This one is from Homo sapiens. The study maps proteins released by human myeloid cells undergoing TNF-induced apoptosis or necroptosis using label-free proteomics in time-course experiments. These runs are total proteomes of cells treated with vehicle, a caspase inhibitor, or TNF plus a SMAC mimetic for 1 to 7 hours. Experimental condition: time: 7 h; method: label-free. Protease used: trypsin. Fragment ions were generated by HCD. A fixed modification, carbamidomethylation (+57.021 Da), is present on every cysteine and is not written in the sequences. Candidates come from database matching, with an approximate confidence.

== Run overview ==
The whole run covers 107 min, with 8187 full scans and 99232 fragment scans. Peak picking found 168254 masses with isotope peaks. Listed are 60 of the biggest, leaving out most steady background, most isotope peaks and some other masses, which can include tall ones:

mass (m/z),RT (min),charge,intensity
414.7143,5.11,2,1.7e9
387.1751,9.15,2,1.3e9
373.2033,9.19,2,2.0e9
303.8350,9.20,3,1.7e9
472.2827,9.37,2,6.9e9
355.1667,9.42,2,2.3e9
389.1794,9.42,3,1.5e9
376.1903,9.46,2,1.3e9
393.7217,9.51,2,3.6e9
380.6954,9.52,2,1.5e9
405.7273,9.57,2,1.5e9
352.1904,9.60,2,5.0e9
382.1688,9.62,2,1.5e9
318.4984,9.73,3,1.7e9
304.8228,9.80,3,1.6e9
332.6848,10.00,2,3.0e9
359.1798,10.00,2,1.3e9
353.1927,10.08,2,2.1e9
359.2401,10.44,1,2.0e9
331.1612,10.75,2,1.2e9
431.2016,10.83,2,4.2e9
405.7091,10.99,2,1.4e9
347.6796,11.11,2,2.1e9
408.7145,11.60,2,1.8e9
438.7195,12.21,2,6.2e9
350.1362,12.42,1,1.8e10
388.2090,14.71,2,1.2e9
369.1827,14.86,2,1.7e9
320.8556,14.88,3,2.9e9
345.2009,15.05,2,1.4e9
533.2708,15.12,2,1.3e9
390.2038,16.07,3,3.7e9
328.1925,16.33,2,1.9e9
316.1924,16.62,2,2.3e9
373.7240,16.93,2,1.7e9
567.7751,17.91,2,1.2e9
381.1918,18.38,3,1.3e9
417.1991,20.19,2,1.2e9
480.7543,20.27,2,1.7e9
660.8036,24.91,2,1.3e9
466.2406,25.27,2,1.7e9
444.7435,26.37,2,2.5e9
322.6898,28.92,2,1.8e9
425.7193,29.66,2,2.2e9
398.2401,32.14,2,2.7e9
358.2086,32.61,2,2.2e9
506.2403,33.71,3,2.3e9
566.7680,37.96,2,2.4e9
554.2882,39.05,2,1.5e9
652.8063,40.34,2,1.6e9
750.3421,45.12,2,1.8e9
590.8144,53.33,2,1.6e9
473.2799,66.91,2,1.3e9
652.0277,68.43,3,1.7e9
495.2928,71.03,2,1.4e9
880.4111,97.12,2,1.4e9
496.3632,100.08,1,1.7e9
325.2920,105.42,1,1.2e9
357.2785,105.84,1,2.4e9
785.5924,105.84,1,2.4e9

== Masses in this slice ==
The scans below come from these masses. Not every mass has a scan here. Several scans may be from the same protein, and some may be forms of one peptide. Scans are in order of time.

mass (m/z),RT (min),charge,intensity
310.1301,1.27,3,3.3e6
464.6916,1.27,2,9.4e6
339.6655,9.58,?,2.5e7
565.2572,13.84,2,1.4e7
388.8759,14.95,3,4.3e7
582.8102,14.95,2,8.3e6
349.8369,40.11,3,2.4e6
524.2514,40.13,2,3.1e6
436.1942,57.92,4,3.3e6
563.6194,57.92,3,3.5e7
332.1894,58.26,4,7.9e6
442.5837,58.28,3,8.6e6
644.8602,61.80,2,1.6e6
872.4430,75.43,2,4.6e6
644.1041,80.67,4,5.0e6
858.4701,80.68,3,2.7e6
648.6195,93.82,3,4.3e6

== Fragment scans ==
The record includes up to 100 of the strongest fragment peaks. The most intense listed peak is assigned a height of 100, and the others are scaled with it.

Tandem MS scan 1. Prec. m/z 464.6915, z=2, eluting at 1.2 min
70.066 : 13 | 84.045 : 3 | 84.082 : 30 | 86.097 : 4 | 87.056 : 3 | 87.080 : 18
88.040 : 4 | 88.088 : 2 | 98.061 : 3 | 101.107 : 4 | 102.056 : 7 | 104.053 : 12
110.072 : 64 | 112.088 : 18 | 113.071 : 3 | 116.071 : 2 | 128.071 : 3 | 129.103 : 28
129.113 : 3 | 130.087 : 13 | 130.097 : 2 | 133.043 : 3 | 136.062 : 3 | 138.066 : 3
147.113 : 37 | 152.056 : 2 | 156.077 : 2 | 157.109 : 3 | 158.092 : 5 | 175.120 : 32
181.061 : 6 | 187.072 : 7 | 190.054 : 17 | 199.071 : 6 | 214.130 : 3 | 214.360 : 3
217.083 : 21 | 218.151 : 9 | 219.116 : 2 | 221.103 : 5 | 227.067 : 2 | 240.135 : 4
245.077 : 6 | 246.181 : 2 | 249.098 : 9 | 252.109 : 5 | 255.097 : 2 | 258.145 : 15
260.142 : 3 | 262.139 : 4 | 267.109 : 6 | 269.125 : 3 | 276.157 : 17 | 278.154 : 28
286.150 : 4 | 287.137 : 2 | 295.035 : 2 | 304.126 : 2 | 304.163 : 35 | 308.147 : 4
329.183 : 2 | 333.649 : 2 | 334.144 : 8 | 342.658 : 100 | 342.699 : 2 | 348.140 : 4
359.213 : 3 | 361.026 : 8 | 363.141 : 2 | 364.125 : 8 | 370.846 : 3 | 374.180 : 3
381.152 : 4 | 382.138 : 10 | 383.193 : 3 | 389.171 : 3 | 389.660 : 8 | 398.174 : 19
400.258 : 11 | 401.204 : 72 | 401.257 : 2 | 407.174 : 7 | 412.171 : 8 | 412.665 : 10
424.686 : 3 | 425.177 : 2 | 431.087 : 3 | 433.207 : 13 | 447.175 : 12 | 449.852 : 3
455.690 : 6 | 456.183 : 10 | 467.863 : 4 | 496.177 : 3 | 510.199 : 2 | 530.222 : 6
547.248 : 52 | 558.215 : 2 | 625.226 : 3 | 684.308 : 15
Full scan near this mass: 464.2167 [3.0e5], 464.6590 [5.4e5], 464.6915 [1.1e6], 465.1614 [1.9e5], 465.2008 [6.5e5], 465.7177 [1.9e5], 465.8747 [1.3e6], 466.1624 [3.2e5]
Assignment: DEHNEER
How sure: near certain, 99%
Labelled peaks:
84.05 E-18 immonium
87.06 N immonium
88.04 a1
102.06 E immonium
110.07 H immonium
112.09 R-17 immonium
129.11 R immonium
157.11 y1-18
158.09 y1-17
175.12 y1
217.08 a2
227.07 b2-18
245.08 b2
249.10 EH-18 internal
252.11 HN internal
267.11 EH internal
286.15 y2-18
287.14 y2-17
304.16 y2
333.65 y5-18^2
334.14 y5-17^2
342.66 y5^2
363.14 EHN-18 internal
364.13 b3-18
381.15 EHN internal
382.14 b3
398.17 y6-18^2
407.17 y6^2
433.21 y3
455.69 precursor-18^2
456.18 precursor-17^2
496.18 b4
510.20 EHNE internal
530.22 y4-17
547.25 y4
625.23 b5
684.31 y5

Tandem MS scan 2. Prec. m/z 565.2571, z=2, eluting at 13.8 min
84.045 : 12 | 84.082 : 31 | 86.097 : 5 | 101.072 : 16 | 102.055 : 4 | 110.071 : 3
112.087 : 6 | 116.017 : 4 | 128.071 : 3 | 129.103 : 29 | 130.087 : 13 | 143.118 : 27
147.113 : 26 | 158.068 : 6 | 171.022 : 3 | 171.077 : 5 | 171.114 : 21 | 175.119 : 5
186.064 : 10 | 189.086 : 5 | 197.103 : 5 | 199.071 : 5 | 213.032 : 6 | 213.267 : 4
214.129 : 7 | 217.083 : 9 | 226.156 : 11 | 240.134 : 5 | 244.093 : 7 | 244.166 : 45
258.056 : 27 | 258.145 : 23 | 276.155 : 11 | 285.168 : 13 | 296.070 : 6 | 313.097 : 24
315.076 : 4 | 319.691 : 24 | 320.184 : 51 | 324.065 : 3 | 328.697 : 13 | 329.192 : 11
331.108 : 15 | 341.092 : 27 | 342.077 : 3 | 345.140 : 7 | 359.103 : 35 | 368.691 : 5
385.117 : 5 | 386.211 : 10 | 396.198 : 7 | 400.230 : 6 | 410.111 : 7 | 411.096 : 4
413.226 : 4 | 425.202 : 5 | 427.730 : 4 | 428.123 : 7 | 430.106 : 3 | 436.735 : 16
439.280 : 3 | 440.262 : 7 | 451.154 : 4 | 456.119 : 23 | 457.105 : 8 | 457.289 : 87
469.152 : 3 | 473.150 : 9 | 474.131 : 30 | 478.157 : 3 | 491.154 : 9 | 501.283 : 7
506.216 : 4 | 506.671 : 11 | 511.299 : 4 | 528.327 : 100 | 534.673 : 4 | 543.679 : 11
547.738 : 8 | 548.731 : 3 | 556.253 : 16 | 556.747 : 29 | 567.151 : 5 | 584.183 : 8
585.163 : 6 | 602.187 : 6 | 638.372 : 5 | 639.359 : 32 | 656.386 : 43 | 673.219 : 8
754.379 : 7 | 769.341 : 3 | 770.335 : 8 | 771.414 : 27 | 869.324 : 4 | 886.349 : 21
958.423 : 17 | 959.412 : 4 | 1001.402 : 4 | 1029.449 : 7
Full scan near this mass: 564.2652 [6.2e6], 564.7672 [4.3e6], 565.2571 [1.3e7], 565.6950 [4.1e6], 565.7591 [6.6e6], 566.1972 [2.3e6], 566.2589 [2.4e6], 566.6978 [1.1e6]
Assignment: CN[-17.0265]TDQAGRPK
How sure: very likely, 90%
Labelled peaks:
84.05 Q-17 immonium
84.08 K-17 immonium
101.07 Q immonium
112.09 R-17 immonium
129.10 y1-18
130.09 y1-17
147.11 y1
171.08 N[-17.0265]T-28 internal
189.09 TD-28 internal
199.07 N[-17.0265]T internal
214.13 GR internal
217.08 TD internal
226.16 y2-18
244.09 DQ internal
244.17 y2
258.06 b2
285.17 AGR internal
320.18 y6-17^2
328.70 y6^2
331.11 a3
341.09 b3-18
342.08 b3-17
345.14 TDQ internal
359.10 b3
386.21 y7^2
413.23 QAGR internal
427.73 y8-18^2
436.74 y8^2
439.28 y4-18
440.26 y4-17
456.12 b4-18
457.11 b4-17
457.29 y4
474.13 b4
511.30 y5-17
528.33 y5
556.25 precursor-18^2
556.75 precursor-17^2
584.18 b5-18
585.16 b5-17
602.19 b5
639.36 y6-17
656.39 y6
771.41 y7
869.32 b8-17
886.35 b8

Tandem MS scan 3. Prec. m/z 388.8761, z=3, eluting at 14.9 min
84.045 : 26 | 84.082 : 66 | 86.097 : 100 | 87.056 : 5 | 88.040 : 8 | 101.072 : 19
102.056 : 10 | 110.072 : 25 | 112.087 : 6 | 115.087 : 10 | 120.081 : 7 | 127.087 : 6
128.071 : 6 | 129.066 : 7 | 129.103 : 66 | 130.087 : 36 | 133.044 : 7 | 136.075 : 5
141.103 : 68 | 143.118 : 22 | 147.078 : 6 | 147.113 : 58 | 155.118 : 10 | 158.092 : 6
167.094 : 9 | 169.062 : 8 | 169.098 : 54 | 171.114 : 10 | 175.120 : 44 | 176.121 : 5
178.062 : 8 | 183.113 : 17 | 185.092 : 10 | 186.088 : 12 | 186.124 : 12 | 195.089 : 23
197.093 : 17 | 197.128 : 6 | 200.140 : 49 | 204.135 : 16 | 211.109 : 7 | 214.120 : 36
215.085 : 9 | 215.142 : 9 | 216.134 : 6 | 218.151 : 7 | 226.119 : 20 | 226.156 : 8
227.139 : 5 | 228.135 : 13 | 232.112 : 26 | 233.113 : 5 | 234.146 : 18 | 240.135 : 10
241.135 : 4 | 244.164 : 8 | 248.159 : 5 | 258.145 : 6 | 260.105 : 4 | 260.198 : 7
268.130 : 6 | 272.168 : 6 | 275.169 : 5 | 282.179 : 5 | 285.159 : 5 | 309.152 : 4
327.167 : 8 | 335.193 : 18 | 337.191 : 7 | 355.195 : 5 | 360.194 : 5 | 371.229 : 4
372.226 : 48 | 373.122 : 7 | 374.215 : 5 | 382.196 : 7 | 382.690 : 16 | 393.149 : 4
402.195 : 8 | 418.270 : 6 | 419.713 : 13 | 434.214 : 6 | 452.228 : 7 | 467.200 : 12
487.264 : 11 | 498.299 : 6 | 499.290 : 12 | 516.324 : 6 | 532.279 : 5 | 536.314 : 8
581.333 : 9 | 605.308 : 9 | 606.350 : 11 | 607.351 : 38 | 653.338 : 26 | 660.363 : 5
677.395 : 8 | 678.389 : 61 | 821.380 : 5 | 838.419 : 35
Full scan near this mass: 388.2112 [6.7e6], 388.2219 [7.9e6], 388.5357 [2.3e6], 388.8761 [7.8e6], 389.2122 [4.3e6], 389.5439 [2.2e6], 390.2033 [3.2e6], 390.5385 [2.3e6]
Assignment: VNIGQGSHPQK
How sure: near certain, 99%
Labelled peaks:
84.05 Q-17 immonium
84.08 K-17 immonium
86.10 L/I immonium
87.06 N immonium
101.07 Q immonium
110.07 H immonium
129.10 y1-18
130.09 y1-17
147.11 y1
186.12 a2
197.09 b2-17
214.12 b2
258.15 y2-17
275.17 y2
285.16 NIG internal
355.20 y3-17
372.23 y3
382.20 y7-18^2
382.69 y7-17^2
419.71 y8^2
653.34 y6
838.42 y8

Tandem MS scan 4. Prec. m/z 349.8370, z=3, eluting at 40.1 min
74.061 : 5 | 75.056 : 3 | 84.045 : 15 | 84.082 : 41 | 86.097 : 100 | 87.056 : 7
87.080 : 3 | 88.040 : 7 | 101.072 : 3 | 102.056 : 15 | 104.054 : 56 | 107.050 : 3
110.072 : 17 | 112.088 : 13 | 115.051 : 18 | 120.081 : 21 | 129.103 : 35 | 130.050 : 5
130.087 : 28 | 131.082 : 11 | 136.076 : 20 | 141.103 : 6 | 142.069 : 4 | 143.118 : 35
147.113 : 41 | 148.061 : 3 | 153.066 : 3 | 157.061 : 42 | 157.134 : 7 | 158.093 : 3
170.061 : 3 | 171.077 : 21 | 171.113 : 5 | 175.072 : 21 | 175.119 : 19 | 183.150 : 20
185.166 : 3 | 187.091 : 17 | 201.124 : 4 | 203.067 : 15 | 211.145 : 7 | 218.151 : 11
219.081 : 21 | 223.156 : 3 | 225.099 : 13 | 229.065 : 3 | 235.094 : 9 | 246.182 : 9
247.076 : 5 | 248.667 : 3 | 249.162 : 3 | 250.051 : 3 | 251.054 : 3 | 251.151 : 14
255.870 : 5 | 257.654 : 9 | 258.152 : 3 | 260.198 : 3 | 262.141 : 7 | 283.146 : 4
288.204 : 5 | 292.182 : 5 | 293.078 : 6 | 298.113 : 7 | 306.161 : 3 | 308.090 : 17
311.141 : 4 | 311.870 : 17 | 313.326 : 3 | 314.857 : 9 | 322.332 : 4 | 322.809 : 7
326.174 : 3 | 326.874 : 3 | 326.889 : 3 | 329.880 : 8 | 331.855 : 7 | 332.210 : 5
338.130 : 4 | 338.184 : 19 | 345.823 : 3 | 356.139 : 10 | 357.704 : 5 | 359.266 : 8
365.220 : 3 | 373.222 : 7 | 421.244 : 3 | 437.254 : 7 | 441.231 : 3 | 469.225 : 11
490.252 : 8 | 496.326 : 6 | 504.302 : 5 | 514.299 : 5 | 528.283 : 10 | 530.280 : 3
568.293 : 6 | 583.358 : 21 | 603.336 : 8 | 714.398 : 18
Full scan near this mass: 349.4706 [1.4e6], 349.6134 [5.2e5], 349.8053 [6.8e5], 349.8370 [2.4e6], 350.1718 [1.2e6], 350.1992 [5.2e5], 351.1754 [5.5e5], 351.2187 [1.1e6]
Assignment: SDMMSHLVK
How sure: near certain, 99%
Labelled peaks:
74.06 y1^2
84.08 K-17 immonium
86.10 L/I immonium
88.04 D immonium
104.05 M immonium
110.07 H immonium
129.10 y1-18
130.09 y1-17
147.11 y1
175.07 a2
203.07 b2
246.18 y2
248.67 y4^2
292.18 y5^2
338.13 MSH-18 internal
338.18 SHL internal
356.14 MSH internal
357.70 y6^2
359.27 y3
437.25 SHLV internal
469.23 MSHL internal
496.33 y4
583.36 y5
714.40 y6

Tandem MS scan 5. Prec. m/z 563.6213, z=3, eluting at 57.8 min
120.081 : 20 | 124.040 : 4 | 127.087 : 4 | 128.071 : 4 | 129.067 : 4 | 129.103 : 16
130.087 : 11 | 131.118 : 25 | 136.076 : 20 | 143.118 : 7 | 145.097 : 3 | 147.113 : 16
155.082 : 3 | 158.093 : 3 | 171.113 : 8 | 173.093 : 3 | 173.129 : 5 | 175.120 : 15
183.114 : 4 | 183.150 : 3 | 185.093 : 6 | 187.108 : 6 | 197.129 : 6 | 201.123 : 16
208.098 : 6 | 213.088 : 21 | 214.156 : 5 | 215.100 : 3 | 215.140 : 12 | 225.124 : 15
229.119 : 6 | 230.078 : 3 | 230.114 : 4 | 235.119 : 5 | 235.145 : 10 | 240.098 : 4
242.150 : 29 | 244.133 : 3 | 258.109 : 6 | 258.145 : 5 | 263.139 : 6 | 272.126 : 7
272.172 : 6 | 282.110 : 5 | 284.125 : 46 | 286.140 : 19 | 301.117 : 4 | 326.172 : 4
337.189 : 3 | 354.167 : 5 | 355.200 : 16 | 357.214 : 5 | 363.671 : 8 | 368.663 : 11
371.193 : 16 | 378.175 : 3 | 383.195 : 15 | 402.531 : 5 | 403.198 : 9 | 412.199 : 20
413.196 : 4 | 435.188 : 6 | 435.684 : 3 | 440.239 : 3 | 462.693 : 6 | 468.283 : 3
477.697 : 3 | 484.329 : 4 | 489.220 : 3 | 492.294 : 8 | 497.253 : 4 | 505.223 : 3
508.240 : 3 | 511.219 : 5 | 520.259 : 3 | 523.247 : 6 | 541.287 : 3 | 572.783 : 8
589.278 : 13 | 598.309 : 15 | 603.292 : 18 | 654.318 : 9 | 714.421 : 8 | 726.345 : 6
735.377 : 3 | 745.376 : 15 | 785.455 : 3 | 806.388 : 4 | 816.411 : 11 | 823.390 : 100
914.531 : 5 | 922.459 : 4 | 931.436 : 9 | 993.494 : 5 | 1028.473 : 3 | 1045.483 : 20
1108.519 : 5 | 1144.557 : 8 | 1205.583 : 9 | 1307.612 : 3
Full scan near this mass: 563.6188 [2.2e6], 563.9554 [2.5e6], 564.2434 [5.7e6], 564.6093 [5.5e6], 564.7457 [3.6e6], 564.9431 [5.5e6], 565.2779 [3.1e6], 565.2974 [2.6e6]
Assignment: LQELPDAVPHGEMPR
How sure: near certain, 99%
Labelled peaks:
158.09 y1-17
175.12 y1
214.16 a2
225.12 b2-17
242.15 b2
272.17 y2
284.13 PDA internal
286.14 y5-18^2
326.17 LPD internal
354.17 b3-17
363.67 y6^2
371.19 b3
383.20 PDAV internal
403.20 y7-18^2
412.20 y7^2
497.25 y9^2
589.28 y5
603.29 y11^2
823.39 y7
922.46 y8
993.49 y9
1108.52 y10
1205.58 y11

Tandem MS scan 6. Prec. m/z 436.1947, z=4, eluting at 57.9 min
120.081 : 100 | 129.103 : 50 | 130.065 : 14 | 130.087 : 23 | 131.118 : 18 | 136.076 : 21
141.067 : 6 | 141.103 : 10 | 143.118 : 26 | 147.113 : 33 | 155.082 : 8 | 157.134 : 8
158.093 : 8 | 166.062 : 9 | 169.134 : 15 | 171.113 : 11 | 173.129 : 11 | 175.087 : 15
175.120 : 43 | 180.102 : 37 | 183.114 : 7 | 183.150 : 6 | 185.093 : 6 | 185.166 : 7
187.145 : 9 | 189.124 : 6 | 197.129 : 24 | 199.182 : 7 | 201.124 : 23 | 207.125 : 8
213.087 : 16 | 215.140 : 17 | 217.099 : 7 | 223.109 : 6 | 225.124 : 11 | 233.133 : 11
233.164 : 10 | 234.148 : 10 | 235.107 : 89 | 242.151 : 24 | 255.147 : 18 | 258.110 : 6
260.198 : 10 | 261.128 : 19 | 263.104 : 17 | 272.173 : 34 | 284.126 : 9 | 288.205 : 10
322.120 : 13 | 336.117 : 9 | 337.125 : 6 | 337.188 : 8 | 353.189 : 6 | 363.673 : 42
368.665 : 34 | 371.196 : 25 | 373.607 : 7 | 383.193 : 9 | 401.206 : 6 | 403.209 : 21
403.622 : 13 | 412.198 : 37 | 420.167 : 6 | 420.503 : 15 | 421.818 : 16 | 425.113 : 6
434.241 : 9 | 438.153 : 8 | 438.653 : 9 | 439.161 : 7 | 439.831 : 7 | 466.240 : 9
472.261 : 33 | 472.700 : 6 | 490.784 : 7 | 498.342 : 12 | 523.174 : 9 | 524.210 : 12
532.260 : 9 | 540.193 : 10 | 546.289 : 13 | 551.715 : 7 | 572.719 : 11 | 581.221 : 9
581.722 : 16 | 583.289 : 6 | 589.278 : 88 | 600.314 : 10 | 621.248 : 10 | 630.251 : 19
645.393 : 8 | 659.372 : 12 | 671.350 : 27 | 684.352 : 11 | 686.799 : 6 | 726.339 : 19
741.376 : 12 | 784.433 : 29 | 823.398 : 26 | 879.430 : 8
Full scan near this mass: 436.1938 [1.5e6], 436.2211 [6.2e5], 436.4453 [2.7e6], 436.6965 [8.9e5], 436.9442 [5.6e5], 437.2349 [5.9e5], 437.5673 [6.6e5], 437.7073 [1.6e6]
Against scan 5, the neutral mass is about 52.91 Da heavier. Shared peaks include scan 5's b2, b3, y1, y2, y5, y6^2, y7 and y7^2.
Assignment: LQELPDAVPHGEMPR + an iron(III) ion in place of three protons (+52.911 Da) (site open)
How sure: very likely, 90%
Labelled peaks:
158.09 y1-17
175.12 y1
225.12 b2-17
242.15 b2
255.15 y2-17
272.17 y2
363.67 y6^2
371.20 b3
412.20 y7^2
420.17 y11^3
532.26 y4
581.22 y10^2
589.28 y5
726.34 y6
823.40 y7

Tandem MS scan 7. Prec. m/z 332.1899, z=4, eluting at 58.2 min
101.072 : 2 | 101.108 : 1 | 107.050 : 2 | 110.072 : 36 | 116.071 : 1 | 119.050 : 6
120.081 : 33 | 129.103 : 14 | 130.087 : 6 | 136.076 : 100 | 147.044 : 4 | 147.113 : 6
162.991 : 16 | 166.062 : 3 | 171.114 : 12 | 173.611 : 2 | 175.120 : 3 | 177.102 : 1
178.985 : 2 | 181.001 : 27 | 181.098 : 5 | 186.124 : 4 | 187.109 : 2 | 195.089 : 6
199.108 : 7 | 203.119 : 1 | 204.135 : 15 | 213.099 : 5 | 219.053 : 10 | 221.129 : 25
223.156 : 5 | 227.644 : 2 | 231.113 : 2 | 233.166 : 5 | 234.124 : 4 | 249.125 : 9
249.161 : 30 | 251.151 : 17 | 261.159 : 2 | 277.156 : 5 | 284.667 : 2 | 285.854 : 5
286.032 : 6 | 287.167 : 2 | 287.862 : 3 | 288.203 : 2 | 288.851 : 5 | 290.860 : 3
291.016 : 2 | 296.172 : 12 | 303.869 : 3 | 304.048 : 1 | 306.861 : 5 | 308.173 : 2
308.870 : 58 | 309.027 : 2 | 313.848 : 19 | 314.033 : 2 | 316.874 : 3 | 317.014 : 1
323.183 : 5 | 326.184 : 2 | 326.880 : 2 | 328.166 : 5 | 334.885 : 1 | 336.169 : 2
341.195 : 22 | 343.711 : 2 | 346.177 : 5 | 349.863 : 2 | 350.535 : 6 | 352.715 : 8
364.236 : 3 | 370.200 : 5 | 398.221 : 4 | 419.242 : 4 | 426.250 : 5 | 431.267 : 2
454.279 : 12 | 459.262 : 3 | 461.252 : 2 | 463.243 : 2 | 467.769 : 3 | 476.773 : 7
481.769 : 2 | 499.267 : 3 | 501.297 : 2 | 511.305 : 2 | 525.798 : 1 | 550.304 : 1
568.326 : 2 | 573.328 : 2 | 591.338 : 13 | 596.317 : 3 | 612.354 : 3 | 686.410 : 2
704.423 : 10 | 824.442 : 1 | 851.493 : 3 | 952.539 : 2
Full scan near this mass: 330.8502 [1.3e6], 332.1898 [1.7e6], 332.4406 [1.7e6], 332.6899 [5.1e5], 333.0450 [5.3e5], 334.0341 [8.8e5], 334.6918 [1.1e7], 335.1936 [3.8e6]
Assignment: IYPTFLHLHGK
How sure: near certain, 99%
Labelled peaks:
101.11 K immonium
110.07 H immonium
120.08 F immonium
129.10 y1-18
130.09 y1-17
136.08 Y immonium
147.11 y1
171.11 PT-28 internal
181.10 PT-18 internal
186.12 y2-18
187.11 y2-17
195.09 HG internal
199.11 PT internal
204.14 y2
221.13 TF-28 internal
223.16 LH-28 internal
227.64 y4^2
231.11 TF-18 internal
233.17 FL-28 internal
249.13 TF internal
249.16 a2
251.15 LH internal
261.16 FL internal
277.16 b2
296.17 y5^2
308.17 LHG internal
323.18 y3-18
328.17 PTF-18 internal
341.20 y3
346.18 PTF internal
350.54 y9^3
352.72 y6^2
364.24 LHL internal
398.22 FLH internal
426.25 y7^2
454.28 y4
459.26 PTFL internal
467.77 y8-18^2
476.77 y8^2
499.27 TFLH internal
501.30 LHLH internal
511.31 FLHL internal
591.34 y5
596.32 PTFLH internal
704.42 y6
851.49 y7
952.54 y8

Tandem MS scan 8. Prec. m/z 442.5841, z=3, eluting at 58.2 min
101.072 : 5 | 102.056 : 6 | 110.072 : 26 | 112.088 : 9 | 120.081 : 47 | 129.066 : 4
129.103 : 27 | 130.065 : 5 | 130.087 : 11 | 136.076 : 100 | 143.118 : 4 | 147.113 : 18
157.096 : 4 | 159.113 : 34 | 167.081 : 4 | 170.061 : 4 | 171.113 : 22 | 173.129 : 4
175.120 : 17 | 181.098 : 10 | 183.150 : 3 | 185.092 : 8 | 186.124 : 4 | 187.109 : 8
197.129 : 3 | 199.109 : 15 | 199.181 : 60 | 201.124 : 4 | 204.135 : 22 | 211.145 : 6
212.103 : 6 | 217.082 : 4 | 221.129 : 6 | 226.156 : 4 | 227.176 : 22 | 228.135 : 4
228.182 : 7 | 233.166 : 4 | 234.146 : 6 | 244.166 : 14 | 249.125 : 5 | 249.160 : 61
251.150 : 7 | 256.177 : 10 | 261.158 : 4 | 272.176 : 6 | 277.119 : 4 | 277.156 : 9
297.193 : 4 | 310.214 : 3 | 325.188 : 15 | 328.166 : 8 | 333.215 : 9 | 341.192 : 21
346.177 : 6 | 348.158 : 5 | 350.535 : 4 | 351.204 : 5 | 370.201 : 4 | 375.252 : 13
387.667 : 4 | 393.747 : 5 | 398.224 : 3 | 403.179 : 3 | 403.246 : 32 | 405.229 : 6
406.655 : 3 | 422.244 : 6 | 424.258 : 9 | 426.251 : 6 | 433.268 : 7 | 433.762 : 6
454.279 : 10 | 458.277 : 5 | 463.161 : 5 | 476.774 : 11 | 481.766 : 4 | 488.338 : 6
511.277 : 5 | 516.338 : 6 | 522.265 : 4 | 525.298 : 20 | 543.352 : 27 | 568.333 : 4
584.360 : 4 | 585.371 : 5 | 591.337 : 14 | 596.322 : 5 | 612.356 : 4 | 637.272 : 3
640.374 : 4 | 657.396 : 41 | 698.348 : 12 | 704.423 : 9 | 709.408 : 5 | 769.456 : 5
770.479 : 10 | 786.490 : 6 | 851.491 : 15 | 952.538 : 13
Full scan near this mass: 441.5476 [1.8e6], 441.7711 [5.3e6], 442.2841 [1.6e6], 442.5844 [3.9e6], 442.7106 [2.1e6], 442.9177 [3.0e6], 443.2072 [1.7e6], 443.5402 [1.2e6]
The same neutral mass as scan 7, at another charge and at about the same time. Shared peaks include that scan's y4, y5, y6, y7, y7^2, y8, y8^2 and y9^3.
Assignment: IYPTFLHLHGK
How sure: near certain, 99%
Labelled peaks:
110.07 H immonium
120.08 F immonium
129.10 y1-18
130.09 y1-17
136.08 Y immonium
147.11 y1
186.12 y2-18
187.11 y2-17
204.14 y2
249.16 a2
277.16 b2
328.17 PTF-18 internal
341.19 y3
346.18 PTF internal
350.54 y9^3
426.25 y7^2
454.28 y4
476.77 y8^2
525.30 y9^2
591.34 y5
596.32 PTFLH internal
704.42 y6
709.41 PTFLHL internal
851.49 y7
952.54 y8

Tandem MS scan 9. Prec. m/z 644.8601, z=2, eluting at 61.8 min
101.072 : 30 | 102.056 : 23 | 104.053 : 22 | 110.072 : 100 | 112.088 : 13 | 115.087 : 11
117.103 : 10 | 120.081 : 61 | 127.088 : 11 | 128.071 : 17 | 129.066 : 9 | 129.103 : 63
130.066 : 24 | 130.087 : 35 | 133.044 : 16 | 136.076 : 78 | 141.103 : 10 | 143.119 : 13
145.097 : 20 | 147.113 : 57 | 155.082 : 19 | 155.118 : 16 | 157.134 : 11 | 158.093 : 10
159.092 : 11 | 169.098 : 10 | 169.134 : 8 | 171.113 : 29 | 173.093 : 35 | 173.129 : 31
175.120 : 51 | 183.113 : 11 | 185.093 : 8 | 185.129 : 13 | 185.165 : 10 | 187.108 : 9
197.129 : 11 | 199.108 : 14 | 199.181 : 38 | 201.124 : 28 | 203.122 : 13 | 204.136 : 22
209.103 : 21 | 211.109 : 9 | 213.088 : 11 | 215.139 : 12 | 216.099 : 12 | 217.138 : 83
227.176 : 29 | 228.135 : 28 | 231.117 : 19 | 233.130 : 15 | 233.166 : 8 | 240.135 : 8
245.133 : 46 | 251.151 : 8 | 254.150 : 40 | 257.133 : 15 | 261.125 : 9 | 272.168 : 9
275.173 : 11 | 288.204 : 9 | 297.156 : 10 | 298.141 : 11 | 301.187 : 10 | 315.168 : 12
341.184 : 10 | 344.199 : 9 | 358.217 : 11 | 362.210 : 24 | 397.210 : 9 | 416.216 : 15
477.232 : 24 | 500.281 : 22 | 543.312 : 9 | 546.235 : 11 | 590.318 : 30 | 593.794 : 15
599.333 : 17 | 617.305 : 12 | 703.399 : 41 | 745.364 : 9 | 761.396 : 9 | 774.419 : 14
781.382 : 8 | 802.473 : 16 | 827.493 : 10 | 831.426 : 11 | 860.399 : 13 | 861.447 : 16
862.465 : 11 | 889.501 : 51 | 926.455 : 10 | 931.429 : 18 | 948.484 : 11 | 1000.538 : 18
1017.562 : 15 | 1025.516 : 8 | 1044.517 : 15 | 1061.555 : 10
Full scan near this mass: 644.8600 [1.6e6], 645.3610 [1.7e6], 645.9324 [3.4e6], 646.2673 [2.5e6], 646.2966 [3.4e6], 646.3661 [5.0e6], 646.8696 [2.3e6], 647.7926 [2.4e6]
Assignment: ATVQSVLLDSAGK
How sure: near certain, 99%
Labelled peaks:
101.07 Q immonium
129.10 y1-18
130.09 y1-17
145.10 a2
147.11 y1
155.08 b2-18
173.09 b2
187.11 y2-17
204.14 y2
216.10 SAG internal
254.15 b3-18
275.17 y3
297.16 VQS-18 internal
315.17 VQS internal
344.20 y4-18
362.21 y4
416.22 TVQS internal
477.23 y5
500.28 y10-18^2
590.32 y6
703.40 y7
802.47 y8
889.50 y9
1000.54 y10-17
1017.56 y10

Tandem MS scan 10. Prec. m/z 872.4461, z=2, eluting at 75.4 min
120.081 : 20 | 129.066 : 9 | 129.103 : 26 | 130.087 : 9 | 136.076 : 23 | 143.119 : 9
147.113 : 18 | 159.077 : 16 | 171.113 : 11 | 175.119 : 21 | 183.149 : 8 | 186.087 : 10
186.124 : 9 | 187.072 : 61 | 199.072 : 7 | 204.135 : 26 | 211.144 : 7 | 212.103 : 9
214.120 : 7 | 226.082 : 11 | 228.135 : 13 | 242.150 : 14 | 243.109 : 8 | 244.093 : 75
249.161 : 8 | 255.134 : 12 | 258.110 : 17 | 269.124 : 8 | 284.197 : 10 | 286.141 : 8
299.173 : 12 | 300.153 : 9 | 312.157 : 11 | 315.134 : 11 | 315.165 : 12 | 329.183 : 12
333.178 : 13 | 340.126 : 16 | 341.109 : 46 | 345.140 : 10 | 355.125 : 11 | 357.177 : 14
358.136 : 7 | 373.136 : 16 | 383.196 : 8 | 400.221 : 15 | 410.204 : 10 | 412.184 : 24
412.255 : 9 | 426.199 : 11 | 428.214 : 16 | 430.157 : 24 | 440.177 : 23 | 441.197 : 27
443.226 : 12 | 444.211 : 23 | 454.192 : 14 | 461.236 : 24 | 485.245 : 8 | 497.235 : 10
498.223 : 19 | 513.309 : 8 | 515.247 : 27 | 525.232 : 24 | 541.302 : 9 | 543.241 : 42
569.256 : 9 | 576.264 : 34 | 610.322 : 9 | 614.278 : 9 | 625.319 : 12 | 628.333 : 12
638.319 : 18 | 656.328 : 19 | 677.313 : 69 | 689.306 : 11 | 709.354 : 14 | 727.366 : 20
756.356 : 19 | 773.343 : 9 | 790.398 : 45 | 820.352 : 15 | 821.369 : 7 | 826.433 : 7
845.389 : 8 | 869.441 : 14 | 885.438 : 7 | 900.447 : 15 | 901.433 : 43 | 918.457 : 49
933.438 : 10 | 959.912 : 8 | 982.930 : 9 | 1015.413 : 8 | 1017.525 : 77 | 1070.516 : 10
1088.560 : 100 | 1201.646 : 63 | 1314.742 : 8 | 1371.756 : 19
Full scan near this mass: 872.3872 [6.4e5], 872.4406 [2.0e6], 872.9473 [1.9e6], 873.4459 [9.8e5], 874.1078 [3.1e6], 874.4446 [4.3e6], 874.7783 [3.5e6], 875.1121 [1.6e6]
Assignment: DAGEGLLAVQITDQEGK
How sure: near certain, 99%
Labelled peaks:
129.07 AG internal
129.10 y1-18
130.09 y1-17
143.12 GL-28 internal
147.11 y1
159.08 a2
171.11 GL internal
186.12 y2-18
187.07 b2
204.14 y2
226.08 b3-18
228.14 VQ internal
242.15 QI internal
244.09 b3
258.11 QE internal
284.20 GLL internal
299.17 AVQ internal
315.17 y3-18
333.18 y3
345.14 a4
355.13 b4-18
357.18 GEGL internal
373.14 b4
412.26 LAVQ internal
430.16 b5
443.23 y4-18
444.21 y4-17
461.24 y4
515.25 a6
525.23 b6-18
543.24 b6
576.26 y5
628.33 a7
638.32 b7-18
656.33 b7
677.31 y6
709.35 b8-18
727.37 b8
790.40 y7
826.43 b9
900.45 y8-18
901.43 y8-17
918.46 y8
1017.53 y9
1088.56 y10
1201.65 y11
1314.74 y12
1371.76 y13

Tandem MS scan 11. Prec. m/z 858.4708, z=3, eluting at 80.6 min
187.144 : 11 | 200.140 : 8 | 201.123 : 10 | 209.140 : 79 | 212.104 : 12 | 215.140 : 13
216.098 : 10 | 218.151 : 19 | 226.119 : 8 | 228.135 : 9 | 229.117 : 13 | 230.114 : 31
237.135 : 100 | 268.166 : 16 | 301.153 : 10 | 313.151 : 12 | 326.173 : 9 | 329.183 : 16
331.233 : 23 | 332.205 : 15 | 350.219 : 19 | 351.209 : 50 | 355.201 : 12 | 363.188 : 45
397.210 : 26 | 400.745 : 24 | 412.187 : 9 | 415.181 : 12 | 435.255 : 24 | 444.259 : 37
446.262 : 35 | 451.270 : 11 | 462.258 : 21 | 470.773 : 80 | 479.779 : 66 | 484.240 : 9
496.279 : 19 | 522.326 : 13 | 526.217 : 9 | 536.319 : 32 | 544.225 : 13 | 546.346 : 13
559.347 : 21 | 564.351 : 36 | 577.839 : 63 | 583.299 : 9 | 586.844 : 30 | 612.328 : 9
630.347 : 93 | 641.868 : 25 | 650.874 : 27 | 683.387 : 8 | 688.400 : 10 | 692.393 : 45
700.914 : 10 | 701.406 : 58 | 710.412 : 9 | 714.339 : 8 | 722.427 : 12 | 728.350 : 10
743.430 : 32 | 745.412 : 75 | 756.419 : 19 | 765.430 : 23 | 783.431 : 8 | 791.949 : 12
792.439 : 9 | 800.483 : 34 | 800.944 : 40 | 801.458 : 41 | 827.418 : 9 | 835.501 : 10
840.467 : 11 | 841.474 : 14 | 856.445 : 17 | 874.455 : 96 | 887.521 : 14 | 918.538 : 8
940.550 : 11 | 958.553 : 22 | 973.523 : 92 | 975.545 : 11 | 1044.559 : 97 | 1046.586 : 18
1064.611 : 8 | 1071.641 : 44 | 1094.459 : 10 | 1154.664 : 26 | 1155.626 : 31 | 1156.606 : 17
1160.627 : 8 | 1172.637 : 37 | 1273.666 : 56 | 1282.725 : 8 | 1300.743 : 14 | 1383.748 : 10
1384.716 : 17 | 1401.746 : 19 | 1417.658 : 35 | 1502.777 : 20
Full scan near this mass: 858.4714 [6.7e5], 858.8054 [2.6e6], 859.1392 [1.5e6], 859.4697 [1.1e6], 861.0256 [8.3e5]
Assignment: HVITLHVSALTQTQAVEGEIDLAK
How sure: near certain, 99%
Labelled peaks:
187.14 IT-28 internal
200.14 y2-18
201.12 y2-17
209.14 a2
212.10 TQ-18 internal
215.14 IT internal
218.15 y2
229.12 VE internal
230.11 TQ internal
237.14 b2
301.15 TQA internal
331.23 y3
332.21 b3-18
350.22 b3
351.21 b6^2
400.75 b7^2
415.18 VEGE internal
435.26 b8-18^2
444.26 b8^2
446.26 y4
451.27 b4
470.77 b9-18^2
479.78 b9^2
536.32 b10^2
546.35 b5-18
559.35 y5
564.35 b5
577.84 b11-18^2
586.84 b11^2
641.87 b12-18^2
650.87 b12^2
688.40 y6
692.39 b13-18^2
701.41 b6
745.41 y7
756.42 b14-18^2
765.43 b14^2
791.95 b15-18^2
792.44 b15-17^2
800.48 b7
800.94 b15^2
841.47 b16-18^2
856.45 y8-18
874.46 y8
887.52 b8
940.55 b9-18
958.55 b9
973.52 y9
1044.56 y10
1071.64 b10
1154.66 b11-18
1160.63 y22-17^2
1273.67 y12
1282.73 b12-18
1300.74 b12
1384.72 y13-17
1401.75 y13
1502.78 y14

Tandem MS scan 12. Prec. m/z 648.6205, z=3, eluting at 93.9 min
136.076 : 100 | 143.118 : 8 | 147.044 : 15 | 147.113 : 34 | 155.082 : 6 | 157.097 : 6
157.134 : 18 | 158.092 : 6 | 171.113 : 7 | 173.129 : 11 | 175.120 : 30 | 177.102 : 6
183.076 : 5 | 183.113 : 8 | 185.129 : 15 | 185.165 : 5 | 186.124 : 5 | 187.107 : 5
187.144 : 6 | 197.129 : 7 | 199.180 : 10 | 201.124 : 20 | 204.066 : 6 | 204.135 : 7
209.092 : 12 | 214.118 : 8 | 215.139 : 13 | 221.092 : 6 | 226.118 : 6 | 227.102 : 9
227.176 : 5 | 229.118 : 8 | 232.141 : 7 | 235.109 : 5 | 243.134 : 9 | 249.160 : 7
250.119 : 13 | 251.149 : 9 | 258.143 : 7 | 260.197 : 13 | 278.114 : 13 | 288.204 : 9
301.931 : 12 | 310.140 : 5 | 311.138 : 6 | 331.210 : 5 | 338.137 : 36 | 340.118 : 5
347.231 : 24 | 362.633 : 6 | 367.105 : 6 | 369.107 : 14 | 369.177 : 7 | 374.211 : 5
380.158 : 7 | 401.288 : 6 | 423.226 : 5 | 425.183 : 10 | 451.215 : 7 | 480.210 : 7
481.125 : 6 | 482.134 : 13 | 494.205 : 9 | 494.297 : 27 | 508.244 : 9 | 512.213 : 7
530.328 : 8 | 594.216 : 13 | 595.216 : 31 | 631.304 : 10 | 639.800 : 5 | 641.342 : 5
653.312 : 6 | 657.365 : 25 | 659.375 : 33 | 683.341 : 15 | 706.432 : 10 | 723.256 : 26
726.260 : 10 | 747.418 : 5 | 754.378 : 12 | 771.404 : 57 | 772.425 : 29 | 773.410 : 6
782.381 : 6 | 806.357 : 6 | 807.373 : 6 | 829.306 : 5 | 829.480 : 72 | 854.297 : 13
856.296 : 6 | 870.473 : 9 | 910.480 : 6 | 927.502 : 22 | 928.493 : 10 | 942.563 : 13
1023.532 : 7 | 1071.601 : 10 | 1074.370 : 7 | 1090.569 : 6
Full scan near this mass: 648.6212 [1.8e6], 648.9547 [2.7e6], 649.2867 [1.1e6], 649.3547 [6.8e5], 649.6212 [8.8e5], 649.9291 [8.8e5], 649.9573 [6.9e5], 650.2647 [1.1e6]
Assignment: unassigned

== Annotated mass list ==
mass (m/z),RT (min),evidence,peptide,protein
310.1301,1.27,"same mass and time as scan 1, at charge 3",DEHNEER,MCM5
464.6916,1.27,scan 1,DEHNEER,MCM5
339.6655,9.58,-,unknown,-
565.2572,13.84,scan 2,CN[-17.0265]TDQAGRPK,MCM5
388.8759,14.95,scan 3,VNIGQGSHPQK,FLNB
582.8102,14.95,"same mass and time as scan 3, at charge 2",VNIGQGSHPQK,FLNB
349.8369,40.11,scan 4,SDMMSHLVK,MCM5
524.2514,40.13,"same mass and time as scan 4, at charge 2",SDMMSHLVK,MCM5
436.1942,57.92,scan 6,"LQELPDAVPHGEMPR and an iron(III) ion in place of three protons (+52.911 Da), position not fixed by the fragments",MCM5
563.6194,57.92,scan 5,LQELPDAVPHGEMPR,MCM5
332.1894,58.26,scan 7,IYPTFLHLHGK,SSRP1
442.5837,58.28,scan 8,IYPTFLHLHGK,SSRP1
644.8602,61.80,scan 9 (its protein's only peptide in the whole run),ATVQSVLLDSAGK,RETSAT (rests on one peptide)
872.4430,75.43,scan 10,DAGEGLLAVQITDQEGK,FLNB
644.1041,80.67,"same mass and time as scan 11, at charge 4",HVITLHVSALTQTQAVEGEIDLAK,MCM5
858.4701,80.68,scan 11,HVITLHVSALTQTQAVEGEIDLAK,MCM5
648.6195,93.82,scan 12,unknown,-

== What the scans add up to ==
- Scans 1, 2, 4, 5, 6 and 11: 5 peptides of DNA replication licensing factor MCM5 (MCM5, P33992). These scans cover residues 142-150, 197-206, 229-243, 522-528 and 535-558 of its 734 residues.
- Scans 3 and 10: 2 peptides of Filamin-B (FLNB, O75369). These scans cover residues 734-744 and 1546-1562 of its 2602 residues.